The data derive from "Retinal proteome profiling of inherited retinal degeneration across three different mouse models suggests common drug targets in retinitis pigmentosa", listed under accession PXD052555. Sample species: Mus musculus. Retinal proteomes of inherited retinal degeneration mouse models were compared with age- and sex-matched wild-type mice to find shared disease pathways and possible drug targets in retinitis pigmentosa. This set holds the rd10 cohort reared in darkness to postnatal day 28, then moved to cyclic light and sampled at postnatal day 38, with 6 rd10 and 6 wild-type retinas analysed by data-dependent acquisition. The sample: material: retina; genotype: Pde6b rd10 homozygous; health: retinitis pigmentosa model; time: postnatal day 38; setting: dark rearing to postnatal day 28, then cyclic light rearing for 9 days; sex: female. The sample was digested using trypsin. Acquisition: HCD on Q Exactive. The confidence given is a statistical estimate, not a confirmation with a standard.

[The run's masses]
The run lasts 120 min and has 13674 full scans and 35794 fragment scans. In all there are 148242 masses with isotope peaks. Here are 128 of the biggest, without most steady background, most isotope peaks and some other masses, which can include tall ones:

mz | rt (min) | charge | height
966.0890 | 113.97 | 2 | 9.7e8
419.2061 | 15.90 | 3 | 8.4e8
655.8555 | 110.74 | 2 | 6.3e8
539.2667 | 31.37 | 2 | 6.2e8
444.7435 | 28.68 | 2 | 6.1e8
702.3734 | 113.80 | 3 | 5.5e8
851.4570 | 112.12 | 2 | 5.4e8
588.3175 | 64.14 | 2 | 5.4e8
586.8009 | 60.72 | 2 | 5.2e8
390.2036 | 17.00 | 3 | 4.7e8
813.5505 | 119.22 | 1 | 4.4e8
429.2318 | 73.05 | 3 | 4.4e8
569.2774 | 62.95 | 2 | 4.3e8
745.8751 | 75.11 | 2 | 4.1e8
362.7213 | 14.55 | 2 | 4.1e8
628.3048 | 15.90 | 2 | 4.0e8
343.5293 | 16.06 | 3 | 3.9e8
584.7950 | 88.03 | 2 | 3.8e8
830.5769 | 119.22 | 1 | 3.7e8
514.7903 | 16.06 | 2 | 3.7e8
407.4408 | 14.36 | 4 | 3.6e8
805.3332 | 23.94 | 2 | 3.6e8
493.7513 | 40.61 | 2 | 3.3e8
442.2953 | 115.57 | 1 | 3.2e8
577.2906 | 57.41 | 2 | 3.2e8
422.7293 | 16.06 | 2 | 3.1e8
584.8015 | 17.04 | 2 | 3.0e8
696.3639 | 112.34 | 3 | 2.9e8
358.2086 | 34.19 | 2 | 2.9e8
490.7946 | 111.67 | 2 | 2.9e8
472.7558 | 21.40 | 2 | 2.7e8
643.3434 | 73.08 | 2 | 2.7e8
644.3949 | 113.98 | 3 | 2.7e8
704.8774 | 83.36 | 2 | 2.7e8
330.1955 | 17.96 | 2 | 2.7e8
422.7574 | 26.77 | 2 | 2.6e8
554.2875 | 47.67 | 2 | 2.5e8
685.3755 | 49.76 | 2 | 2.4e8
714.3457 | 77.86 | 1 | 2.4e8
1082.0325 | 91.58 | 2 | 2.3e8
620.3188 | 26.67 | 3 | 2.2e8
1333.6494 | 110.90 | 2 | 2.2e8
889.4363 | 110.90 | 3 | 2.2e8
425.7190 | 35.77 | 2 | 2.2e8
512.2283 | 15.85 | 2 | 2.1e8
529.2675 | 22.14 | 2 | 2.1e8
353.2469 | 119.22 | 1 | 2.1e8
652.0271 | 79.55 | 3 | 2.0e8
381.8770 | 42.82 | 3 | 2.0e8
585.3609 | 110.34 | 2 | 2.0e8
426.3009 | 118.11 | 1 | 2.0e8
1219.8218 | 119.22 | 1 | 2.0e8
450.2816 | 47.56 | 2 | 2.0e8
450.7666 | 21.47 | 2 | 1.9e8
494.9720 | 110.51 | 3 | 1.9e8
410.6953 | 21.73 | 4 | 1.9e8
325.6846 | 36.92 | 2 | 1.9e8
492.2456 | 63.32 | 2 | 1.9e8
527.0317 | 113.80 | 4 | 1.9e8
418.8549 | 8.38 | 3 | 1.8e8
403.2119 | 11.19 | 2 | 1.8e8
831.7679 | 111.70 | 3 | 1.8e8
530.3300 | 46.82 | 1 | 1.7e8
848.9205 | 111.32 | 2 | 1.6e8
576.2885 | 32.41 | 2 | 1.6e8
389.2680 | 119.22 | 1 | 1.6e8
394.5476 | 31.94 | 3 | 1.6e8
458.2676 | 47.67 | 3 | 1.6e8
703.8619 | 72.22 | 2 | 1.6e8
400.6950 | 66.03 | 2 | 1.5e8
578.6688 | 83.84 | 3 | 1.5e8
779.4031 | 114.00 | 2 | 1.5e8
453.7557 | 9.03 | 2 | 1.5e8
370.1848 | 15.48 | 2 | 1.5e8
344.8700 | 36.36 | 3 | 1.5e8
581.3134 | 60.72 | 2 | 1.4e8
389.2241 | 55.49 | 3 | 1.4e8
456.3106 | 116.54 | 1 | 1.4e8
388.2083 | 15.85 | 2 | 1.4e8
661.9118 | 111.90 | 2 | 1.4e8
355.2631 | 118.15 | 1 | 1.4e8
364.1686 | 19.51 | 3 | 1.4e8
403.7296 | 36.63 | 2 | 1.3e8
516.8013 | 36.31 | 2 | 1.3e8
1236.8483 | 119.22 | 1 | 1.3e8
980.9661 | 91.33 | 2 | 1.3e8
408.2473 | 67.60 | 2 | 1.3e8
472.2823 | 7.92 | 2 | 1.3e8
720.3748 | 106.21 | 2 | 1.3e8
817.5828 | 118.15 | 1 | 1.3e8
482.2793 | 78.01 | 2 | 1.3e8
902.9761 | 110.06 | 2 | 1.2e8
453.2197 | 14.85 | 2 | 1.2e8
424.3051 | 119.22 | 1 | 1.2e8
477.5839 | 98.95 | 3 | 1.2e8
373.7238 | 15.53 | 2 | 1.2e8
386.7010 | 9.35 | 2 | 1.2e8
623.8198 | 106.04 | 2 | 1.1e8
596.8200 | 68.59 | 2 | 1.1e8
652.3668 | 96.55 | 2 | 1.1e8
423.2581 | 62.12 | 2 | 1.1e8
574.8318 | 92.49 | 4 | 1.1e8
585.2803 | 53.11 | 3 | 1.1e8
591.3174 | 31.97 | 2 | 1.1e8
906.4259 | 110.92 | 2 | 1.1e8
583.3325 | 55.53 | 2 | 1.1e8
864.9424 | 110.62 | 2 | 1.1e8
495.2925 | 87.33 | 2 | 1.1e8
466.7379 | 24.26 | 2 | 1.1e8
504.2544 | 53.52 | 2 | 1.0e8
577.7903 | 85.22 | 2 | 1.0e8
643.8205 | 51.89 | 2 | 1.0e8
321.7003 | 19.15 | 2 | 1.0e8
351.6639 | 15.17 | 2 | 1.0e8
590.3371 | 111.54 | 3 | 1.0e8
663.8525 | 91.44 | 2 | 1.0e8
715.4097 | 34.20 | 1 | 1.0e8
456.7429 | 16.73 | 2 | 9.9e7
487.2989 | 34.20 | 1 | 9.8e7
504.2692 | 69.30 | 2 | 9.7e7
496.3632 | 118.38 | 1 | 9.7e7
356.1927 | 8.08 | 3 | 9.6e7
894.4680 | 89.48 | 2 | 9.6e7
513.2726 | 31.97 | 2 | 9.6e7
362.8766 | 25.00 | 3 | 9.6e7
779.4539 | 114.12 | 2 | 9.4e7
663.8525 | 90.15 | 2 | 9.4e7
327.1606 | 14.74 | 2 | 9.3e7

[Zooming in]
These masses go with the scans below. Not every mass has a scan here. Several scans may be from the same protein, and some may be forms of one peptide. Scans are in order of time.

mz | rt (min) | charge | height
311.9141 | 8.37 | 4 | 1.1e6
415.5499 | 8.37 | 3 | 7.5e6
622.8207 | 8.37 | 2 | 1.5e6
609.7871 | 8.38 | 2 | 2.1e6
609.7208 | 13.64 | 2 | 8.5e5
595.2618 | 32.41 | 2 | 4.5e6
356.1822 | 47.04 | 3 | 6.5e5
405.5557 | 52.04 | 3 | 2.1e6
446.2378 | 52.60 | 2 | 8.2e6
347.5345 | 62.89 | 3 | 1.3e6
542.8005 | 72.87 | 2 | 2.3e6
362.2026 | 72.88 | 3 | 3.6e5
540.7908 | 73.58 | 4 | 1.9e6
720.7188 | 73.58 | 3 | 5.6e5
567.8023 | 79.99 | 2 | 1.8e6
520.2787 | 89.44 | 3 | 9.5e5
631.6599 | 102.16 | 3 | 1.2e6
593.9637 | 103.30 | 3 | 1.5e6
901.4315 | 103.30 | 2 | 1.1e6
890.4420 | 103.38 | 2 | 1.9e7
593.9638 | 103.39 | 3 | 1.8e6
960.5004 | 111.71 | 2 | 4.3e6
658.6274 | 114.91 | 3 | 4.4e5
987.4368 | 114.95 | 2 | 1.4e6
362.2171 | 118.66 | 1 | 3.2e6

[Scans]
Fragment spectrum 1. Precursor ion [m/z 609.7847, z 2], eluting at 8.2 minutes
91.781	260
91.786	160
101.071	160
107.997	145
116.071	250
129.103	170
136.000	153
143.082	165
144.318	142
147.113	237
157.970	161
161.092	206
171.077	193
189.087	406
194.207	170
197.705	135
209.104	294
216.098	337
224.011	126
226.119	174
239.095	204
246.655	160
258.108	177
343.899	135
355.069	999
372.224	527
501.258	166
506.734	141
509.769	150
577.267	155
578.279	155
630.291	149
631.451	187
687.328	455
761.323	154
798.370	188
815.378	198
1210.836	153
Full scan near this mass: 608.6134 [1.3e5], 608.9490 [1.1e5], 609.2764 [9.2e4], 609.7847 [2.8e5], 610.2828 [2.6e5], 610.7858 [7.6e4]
Annotation: 147.113 y1 | 372.224 y3 | 501.258 y4 | 687.328 y6 | 815.378 y7 | 189.087 b2 | 129.103 y1-H2O | 798.370 y7-NH3 | 506.734 y9-H2O^2 | 171.077 b2-H2O | 258.108 b3-H2O | 161.092 a2 | 101.071 imm. Q
Candidate sequences:
1. STSQQGEEPQK (prob. 99%)

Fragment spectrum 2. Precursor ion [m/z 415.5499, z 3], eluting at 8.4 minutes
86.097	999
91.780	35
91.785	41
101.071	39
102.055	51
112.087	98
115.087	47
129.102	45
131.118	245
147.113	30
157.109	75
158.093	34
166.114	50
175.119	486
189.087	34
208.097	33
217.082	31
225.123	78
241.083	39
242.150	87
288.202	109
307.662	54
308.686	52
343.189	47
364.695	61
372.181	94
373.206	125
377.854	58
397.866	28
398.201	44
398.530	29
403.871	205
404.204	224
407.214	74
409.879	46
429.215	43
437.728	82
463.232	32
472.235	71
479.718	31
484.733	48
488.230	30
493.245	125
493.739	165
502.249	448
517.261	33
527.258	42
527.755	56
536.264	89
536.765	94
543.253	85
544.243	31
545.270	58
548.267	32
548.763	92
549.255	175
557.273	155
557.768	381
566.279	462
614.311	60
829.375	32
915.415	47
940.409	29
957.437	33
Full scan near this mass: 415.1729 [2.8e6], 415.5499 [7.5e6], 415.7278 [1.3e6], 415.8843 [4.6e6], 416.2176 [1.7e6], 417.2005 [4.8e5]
Annotation: 175.119 y1 | 166.114 y2^2 | 308.686 y4^2 | 373.206 y5^2 | 437.728 y6^2 | 502.249 y7^2 | 566.279 y8^2 | 377.854 y8^3 | 242.150 b2 | 157.109 y1-H2O | 158.093 y1-NH3 | 364.695 y5-NH3^2 | 429.215 y6-NH3^2 | 493.245 y7-H2O^2 | 493.739 y7-NH3^2 | 557.273 y8-H2O^2 | 557.768 y8-NH3^2 | 225.123 b2-NH3 | 409.879 parent-NH3^3 | 86.097 imm. L/I | 101.071 imm. Q | 102.055 imm. E | 112.087 imm. R-NH3
Candidate sequences:
1. LQEEERERR (prob. 99%)

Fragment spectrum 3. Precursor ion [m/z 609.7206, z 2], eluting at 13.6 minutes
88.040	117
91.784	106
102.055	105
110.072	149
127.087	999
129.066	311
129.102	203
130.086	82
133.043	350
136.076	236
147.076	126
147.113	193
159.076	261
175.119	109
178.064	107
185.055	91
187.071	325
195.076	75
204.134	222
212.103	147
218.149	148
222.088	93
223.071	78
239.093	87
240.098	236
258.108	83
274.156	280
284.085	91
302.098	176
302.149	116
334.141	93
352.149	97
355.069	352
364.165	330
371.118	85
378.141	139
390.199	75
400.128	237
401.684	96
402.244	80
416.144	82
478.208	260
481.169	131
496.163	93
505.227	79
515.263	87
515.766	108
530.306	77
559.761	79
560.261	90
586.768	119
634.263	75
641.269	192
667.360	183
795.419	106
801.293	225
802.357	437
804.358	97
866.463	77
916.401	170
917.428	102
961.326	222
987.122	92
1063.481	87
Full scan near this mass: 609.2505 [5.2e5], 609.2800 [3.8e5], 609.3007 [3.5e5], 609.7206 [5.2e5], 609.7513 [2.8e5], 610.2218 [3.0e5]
Annotation: 147.113 y1 | 204.134 y2 | 364.165 y3 | 478.208 y4 | 641.269 y5 | 801.293 y6 | 961.326 y7 | 481.169 y7^2 | 258.108 b2 | 129.102 y1-H2O | 130.086 y1-NH3 | 240.098 b2-H2O | 400.128 b3-H2O | 102.055 a1 | 133.043 imm. C(cam) | 136.076 imm. Y
Candidate sequences:
1. EQC[Carbamidomethyl]C[Carbamidomethyl]YNC[Carbamidomethyl]GK (prob. 99%)

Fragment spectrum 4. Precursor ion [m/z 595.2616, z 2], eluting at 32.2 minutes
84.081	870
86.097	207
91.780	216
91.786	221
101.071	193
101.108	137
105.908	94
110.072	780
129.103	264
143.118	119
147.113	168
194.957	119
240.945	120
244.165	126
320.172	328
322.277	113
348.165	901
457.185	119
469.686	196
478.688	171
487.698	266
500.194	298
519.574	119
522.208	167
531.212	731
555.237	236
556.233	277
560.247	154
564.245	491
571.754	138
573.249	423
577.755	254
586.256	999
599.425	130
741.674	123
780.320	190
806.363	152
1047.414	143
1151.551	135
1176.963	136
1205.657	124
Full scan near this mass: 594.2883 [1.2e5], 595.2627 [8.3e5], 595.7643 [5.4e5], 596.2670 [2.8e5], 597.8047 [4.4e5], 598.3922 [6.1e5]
Annotation: no assignments
Candidate sequences: unassigned

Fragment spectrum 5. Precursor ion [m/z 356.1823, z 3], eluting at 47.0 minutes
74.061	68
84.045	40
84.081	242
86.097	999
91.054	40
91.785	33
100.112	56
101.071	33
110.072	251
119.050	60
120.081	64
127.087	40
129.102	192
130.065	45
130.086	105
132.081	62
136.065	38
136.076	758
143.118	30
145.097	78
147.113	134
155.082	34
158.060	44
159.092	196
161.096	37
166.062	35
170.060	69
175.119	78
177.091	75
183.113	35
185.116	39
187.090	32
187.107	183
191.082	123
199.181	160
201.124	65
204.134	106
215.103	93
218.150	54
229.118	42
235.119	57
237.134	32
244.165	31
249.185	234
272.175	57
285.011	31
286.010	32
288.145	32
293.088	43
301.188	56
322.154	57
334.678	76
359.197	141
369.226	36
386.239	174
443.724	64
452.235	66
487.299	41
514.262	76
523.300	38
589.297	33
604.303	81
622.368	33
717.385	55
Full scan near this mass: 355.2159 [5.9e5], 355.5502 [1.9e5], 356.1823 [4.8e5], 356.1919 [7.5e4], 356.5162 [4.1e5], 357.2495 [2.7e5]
Annotation: 147.113 y1 | 74.061 y1^2 | 204.134 y2 | 604.303 y5 | 717.385 y6 | 359.197 y6^2 | 452.235 y7^2 | 129.102 y1-H2O | 130.086 y1-NH3 | 187.107 y2-NH3 | 443.724 y7-NH3^2 | 322.154 a2 | 514.262 internal LERD | 84.045 imm. E-H2O | 84.081 imm. K-NH3 | 86.097 imm. L/I | 136.076 imm. Y | 159.092 imm. W
Candidate sequences:
1. YWLERDGK (prob. 99%)

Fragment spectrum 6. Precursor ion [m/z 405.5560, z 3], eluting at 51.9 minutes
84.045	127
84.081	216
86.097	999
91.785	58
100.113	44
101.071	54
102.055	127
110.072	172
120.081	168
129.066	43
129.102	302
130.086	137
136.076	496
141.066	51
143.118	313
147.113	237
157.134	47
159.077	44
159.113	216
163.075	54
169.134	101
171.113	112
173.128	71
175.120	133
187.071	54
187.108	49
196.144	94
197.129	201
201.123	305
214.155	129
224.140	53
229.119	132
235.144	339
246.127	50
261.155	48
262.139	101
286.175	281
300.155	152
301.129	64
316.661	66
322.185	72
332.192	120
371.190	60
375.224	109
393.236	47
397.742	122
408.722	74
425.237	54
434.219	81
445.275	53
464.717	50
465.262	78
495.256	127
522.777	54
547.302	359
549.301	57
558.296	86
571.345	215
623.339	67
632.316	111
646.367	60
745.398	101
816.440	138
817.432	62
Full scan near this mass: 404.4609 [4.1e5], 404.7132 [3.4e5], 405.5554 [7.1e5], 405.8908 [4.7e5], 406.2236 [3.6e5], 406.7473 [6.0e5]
Annotation: 147.113 y1 | 261.155 y2 | 332.192 y3 | 495.256 y4 | 632.316 y5 | 316.661 y5^2 | 745.398 y6 | 816.440 y7 | 408.722 y7^2 | 465.262 y8^2 | 522.777 y9^2 | 558.296 y10^2 | 171.113 b2 | 129.102 y1-H2O | 130.086 y1-NH3 | 143.118 a2 | 159.077 internal AD-CO | 187.071 internal AD | 201.123 internal DI-CO | 229.119 internal DI | 300.155 internal ADI | 301.129 internal HY | 322.185 internal ALH | 371.190 internal ADIA | 84.081 imm. K-NH3 | 86.097 imm. L/I | 110.072 imm. H | 136.076 imm. Y
Candidate sequences:
1. VADIALHYANK (prob. 99%)

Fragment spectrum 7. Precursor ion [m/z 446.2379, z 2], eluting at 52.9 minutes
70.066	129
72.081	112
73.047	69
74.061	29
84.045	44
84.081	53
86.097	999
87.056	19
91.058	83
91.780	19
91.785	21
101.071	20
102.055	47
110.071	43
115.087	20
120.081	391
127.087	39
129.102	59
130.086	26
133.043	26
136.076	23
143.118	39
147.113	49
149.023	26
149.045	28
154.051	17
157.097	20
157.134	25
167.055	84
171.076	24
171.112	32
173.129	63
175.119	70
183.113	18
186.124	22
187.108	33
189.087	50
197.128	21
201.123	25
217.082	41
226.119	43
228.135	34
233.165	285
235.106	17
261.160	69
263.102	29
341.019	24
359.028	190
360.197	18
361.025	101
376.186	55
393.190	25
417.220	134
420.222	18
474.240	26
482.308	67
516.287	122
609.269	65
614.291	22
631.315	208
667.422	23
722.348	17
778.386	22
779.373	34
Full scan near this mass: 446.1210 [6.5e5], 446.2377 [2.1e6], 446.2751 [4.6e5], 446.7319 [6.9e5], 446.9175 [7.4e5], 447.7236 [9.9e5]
Annotation: 175.119 y1 | 360.197 y3 | 417.220 y4 | 516.287 y5 | 631.315 y6 | 778.386 y7 | 261.160 b2 | 376.186 b3 | 614.291 y6-NH3 | 233.165 a2 | 129.102 internal VG-CO | 157.097 internal VG | 235.106 internal FD-CO | 263.102 internal FD | 72.081 imm. V | 84.045 imm. Q-NH3 | 86.097 imm. L/I | 101.071 imm. Q | 120.081 imm. F
Candidate sequences:
1. LFDVGGQR (prob. 99%)

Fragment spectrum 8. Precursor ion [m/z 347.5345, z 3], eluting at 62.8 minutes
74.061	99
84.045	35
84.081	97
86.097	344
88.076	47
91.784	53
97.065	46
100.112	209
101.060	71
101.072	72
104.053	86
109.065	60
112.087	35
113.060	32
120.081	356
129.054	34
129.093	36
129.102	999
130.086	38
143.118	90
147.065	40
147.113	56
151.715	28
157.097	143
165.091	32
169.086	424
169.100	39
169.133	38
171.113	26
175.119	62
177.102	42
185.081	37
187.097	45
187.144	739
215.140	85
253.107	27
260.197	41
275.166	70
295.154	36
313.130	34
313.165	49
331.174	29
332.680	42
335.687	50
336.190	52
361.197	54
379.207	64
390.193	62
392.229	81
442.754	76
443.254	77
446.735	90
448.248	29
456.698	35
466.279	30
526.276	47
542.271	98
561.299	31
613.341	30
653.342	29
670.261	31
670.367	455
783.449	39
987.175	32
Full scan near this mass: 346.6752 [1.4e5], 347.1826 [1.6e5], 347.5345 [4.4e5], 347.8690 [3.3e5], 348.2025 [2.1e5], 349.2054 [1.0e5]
Annotation: 147.113 y1 | 74.061 y1^2 | 466.279 y3 | 613.341 y4 | 670.367 y5 | 335.687 y5^2 | 783.449 y6 | 392.229 y6^2 | 442.754 y7^2 | 157.097 b2 | 130.086 y1-NH3 | 653.342 y5-NH3 | 129.102 a2 | 143.118 internal LG-CO | 171.113 internal LG | 187.144 internal TL-CO | 215.140 internal TL | 361.197 internal GFR | 84.081 imm. K-NH3 | 86.097 imm. L/I | 112.087 imm. R-NH3 | 120.081 imm. F | 443.254 y7^2+i
Candidate sequences:
1. GVTLGFRYK (prob. 99%)

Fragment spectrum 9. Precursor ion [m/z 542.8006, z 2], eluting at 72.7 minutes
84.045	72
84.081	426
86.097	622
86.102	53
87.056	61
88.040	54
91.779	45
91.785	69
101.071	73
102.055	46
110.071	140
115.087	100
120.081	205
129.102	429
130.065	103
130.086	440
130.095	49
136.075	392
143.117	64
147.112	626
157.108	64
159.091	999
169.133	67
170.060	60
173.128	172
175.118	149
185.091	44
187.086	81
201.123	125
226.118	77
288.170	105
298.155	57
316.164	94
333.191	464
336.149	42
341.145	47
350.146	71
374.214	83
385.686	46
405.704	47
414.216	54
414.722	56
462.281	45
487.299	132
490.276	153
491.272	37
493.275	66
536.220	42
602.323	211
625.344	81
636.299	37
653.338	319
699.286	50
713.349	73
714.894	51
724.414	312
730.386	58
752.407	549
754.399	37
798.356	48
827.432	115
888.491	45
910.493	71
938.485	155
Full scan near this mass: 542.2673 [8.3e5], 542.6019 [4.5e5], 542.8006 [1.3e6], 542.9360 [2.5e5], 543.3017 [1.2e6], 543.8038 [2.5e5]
Annotation: 147.112 y1 | 333.191 y2 | 490.276 b4 | 653.338 b5 | 752.407 b6 | 938.485 b7 | 129.102 y1-H2O | 130.086 y1-NH3 | 316.164 y2-NH3 | 462.281 a4 | 625.344 a5 | 724.414 a6 | 910.493 a7 | 84.081 imm. K-NH3 | 120.081 imm. F | 136.075 imm. Y | 159.091 imm. W
Candidate sequences:
1. RSFVYVWK (prob. 95%)
Looks chimeric with: VPDHWYPQDLQAR, charge 3, m/z 542.27; its peaks: 175.118 y1 | 374.214 y3 | 487.299 y4 | 602.323 y5 | 730.386 y6 | 798.356 b6 | 827.432 y7

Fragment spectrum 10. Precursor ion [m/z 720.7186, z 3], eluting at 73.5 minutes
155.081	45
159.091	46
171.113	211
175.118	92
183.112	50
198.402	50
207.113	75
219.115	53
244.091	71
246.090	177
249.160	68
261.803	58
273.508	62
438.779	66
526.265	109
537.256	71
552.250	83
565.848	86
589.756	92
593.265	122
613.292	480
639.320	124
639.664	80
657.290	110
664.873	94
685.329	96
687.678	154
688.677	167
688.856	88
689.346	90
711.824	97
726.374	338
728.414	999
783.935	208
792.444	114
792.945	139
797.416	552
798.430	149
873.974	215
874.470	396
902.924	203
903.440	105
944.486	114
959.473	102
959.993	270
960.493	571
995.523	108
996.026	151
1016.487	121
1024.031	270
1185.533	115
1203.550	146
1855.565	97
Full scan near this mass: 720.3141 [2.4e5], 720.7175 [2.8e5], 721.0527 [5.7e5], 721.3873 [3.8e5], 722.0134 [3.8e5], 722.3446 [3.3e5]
Annotation: 728.414 y12^2 | 792.444 y13^2 | 873.974 y14^2 | 959.993 y16^2 | 995.523 y17^2 | 1024.031 y18^2 | 171.113 b2 | 783.935 y13-NH3^2 | 244.091 internal AGD | 792.945 y13^2+i | 874.470 y14^2+i | 960.493 y16^2+i | 996.026 y17^2+i
Candidate sequences:
1. IGAGDYQPTEQDILRTRVK (prob. 90%)

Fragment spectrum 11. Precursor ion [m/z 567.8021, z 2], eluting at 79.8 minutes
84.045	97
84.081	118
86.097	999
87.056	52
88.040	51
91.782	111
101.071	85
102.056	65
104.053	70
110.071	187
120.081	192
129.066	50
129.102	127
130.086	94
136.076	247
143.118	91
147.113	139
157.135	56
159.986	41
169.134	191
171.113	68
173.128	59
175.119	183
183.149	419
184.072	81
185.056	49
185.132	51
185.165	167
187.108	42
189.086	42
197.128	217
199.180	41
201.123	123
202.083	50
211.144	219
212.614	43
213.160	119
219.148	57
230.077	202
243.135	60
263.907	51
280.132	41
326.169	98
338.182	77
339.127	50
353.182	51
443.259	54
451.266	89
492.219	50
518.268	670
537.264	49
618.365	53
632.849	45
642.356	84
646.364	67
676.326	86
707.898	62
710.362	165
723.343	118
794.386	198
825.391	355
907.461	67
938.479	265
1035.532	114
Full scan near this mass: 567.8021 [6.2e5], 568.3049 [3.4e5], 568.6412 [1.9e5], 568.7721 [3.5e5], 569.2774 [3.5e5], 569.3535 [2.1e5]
Annotation: 175.119 y1 | 338.182 y2 | 451.266 y3 | 710.362 y5 | 825.391 y6 | 938.479 y7 | 1035.532 y8 | 518.268 y8^2 | 197.128 b2 | 169.134 a2 | 183.149 internal PL-CO | 185.165 internal VL-CO | 211.144 internal PL | 213.160 internal VL | 326.169 internal PLD | 86.097 imm. L/I | 88.040 imm. D | 136.076 imm. Y
Candidate sequences:
1. VPLDC[Carbamidomethyl]VLYR (prob. 99%)

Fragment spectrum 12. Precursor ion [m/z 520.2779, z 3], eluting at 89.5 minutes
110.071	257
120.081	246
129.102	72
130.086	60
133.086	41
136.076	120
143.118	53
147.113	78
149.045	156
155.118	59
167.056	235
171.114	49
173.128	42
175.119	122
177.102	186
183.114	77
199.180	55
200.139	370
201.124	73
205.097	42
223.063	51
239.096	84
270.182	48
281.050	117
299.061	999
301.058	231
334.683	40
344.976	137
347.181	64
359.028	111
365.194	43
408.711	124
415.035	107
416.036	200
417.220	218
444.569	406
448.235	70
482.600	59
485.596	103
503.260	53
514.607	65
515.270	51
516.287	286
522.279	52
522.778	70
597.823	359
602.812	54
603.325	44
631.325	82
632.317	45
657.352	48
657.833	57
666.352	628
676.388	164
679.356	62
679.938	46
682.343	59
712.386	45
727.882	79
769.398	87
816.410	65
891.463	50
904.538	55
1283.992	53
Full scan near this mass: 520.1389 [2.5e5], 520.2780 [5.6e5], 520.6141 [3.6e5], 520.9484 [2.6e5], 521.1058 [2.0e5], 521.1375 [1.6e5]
Against scan 7, this peptide measures about 667.35 Da heavier. Recurring here: scan 7's y1, y4, y5 and y6.
Annotation: 175.119 y1 | 417.220 y4 | 516.287 y5 | 631.325 y6 | 891.463 y8 | 597.823 y10^2 | 666.352 y11^2 | 444.569 y11^3 | 365.194 b3 | 334.683 b5^2 | 522.279 b8^2 | 657.352 y11-H2O^2 | 657.833 y11-NH3^2 | 347.181 b3-H2O | 200.139 a2 | 514.607 parent-NH3^3 | 110.071 imm. H | 120.081 imm. F
Candidate sequences:
1. NLHFRLFDVGGQR (prob. 99%)

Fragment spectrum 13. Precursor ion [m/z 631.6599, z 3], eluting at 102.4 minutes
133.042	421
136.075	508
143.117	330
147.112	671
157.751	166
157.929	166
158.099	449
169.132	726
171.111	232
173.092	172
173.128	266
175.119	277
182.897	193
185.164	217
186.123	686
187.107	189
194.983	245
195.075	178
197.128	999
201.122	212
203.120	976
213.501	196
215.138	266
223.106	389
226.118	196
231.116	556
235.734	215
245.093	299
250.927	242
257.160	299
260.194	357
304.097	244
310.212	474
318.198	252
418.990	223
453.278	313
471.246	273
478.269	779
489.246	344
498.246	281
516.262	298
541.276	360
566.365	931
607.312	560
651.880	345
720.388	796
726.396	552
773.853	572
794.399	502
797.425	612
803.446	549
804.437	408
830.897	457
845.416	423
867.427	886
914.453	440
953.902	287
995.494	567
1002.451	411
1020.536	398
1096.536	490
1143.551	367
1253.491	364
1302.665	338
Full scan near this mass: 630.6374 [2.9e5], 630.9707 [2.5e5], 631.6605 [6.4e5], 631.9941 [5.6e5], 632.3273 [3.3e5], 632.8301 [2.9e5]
Annotation: 147.112 y1 | 260.194 y2 | 478.269 y4 | 607.312 y5 | 720.388 y6 | 867.427 y7 | 995.494 y8 | 498.246 y8^2 | 1096.536 y9 | 257.160 b3 | 453.278 b5 | 566.365 b6 | 726.396 b7 | 797.425 b8 | 489.246 y8-H2O^2 | 310.212 internal PVI | 541.276 internal PVIC[Carbamidomethyl]A | 133.042 imm. C(cam)
Candidate sequences:
1. AGKPVIC[Carbamidomethyl]ATQM[Oxidation]LESMIK (prob. 99%)

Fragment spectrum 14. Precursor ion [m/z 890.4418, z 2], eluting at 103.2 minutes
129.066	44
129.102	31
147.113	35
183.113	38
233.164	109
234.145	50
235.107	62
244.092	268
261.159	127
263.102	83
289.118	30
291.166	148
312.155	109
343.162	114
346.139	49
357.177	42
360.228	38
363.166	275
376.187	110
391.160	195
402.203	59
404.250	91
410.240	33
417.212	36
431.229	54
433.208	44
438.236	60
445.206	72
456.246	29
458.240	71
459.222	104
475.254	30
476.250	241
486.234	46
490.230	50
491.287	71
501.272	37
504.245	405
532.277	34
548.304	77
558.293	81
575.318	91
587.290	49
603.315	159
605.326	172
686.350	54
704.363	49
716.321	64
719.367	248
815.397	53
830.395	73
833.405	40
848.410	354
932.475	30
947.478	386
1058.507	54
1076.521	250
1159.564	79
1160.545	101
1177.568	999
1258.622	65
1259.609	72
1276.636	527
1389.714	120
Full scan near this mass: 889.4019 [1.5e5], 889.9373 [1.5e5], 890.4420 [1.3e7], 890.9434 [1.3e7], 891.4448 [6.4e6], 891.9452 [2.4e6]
Annotation: 147.113 y1 | 234.145 y2 | 291.166 y3 | 404.250 y4 | 491.287 y5 | 548.304 y6 | 605.326 y7 | 719.367 y8 | 848.410 y9 | 947.478 y10 | 1076.521 y11 | 1177.568 y12 | 1276.636 y13 | 1389.714 y14 | 129.066 b2 | 244.092 b3 | 391.160 b4 | 504.245 b5 | 603.315 b6 | 704.363 b7 | 833.405 b8 | 932.475 b9 | 129.102 y1-H2O | 830.395 y9-H2O | 1058.507 y11-H2O | 1159.564 y12-H2O | 1160.545 y12-NH3 | 1258.622 y13-H2O | 1259.609 y13-NH3 | 486.234 b5-H2O | 686.350 b7-H2O | 815.397 b8-H2O | 363.166 a4 | 476.250 a5 | 575.318 a6 | 233.164 internal FL-CO | 235.107 internal DF-CO | 261.159 internal FL | 263.102 internal DF | 343.162 internal VEN | 360.228 internal FLV | 376.187 internal DFL | 475.254 internal DFLV
Candidate sequences:
1. GADFLVTEVENGGSLGSK (prob. 99%)

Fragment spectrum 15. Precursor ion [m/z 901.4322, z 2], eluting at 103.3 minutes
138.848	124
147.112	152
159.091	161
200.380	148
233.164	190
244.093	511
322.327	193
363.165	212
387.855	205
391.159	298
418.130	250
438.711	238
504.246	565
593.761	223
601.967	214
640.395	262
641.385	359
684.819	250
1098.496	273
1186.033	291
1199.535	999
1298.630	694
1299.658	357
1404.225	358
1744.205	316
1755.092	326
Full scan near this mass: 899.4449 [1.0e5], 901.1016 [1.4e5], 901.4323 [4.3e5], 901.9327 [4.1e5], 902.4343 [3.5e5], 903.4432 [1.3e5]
Annotation: 147.112 y1 | 1098.496 y11 | 1199.535 y12 | 1298.630 y13 | 244.093 b3 | 391.159 b4 | 504.246 b5 | 363.165 a4
Candidate sequences:
1. GADFLVTEVENGGSLGSK, carrying a sodium ion in place of a proton (+21.982 Da) at an undetermined site (prob. 40%)

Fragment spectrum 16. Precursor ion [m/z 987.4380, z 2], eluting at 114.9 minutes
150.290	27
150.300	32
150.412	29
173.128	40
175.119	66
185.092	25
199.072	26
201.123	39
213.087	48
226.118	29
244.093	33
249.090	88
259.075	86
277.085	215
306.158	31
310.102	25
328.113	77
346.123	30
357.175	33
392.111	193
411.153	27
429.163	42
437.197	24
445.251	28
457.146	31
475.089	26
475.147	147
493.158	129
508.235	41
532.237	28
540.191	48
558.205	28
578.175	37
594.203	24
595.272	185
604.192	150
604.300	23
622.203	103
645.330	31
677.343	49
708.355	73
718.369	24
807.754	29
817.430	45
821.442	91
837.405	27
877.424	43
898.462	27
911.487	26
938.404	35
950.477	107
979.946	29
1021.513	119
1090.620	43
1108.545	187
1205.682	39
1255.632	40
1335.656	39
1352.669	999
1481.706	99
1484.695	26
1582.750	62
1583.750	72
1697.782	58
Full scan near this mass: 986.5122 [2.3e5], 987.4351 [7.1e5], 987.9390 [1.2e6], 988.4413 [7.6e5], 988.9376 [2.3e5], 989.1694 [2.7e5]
Annotation: 175.119 y1 | 306.158 y2 | 437.197 y3 | 508.235 y4 | 595.272 y5 | 708.355 y6 | 821.442 y7 | 950.477 y8 | 1021.513 y9 | 1108.545 y10 | 1255.632 y11 | 1352.669 y12 | 1481.706 y13 | 1582.750 y14 | 1697.782 y15 | 277.085 b2 | 392.111 b3 | 493.158 b4 | 622.203 b5 | 1335.656 y12-NH3 | 213.087 b2-CH4SO | 259.075 b2-H2O | 328.113 b3-CH4SO | 429.163 b4-CH4SO | 475.147 b4-H2O | 558.205 b5-CH4SO | 604.192 b5-H2O | 249.090 a2 | 594.203 a5 | 173.128 internal LS-CO | 201.123 internal LS | 346.123 internal EDT | 532.237 internal PFSAE | 1583.750 y14+i
Candidate sequences:
1. M[Oxidation]EDTEPFSAELLSAMMR (prob. 99%)

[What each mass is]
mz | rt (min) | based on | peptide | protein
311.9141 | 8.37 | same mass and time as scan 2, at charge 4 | LQEEERERR | Rps17
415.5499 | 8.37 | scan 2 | LQEEERERR | Rps17
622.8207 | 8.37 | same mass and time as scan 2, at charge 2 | LQEEERERR | Rps17
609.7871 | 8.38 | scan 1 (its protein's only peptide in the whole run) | STSQQGEEPQK | Syn3 (rests on one peptide)
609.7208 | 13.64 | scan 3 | EQC[Carbamidomethyl]C[Carbamidomethyl]YNC[Carbamidomethyl]GK | Cnbp (or a close relative)
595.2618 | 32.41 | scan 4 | no label | -
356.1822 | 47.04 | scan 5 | YWLERDGK | Ank2
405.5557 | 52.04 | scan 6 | VADIALHYANK | Cct8
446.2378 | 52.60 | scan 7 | LFDVGGQR | Gnao1
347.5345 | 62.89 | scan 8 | GVTLGFRYK | Rpl9
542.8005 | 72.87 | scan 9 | RSFVYVWK | Pmel
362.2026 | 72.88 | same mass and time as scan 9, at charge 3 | RSFVYVWK | Pmel
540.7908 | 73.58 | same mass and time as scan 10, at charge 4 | IGAGDYQPTEQDILRTRVK | Gnao1
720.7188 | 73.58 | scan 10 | IGAGDYQPTEQDILRTRVK | Gnao1
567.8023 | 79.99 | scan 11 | VPLDC[Carbamidomethyl]VLYR | Pmel
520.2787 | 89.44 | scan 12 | NLHFRLFDVGGQR | Gnao1
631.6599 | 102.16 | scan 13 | AGKPVIC[Carbamidomethyl]ATQM[Oxidation]LESMIK | Pkm
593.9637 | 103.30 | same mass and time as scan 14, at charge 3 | GADFLVTEVENGGSLGSK | Pkm
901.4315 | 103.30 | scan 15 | GADFLVTEVENGGSLGSK with a sodium ion in place of a proton (+21.982 Da) (unlocalised) (only a guess) | Pkm, if the peptide is right
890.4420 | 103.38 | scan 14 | GADFLVTEVENGGSLGSK | Pkm
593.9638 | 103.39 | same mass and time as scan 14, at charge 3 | GADFLVTEVENGGSLGSK | Pkm
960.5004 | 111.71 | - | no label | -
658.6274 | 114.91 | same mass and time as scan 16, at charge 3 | M[Oxidation]EDTEPFSAELLSAMMR | Gnao1
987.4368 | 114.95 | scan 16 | M[Oxidation]EDTEPFSAELLSAMMR | Gnao1
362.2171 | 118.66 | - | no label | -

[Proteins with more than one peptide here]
- Scans 7, 10, 12 and 16: 4 peptides of Guanine nucleotide-binding protein G(o) subunit alpha (Gnao1, P18872). These scans cover residues 114-130, 163-181 and 194-206 of its 354 residues.
- Scans 9 and 11: 2 peptides of Melanocyte protein PMEL (Pmel, Q60696). These scans cover residues 146-153 and 437-445 of its 626 residues.
- Scans 13 and 14: 2 peptides of Pyruvate kinase PKM (Pkm, P52480). These scans cover residues 189-206 and 320-336 of its 531 residues. Scan 15 may belong here too.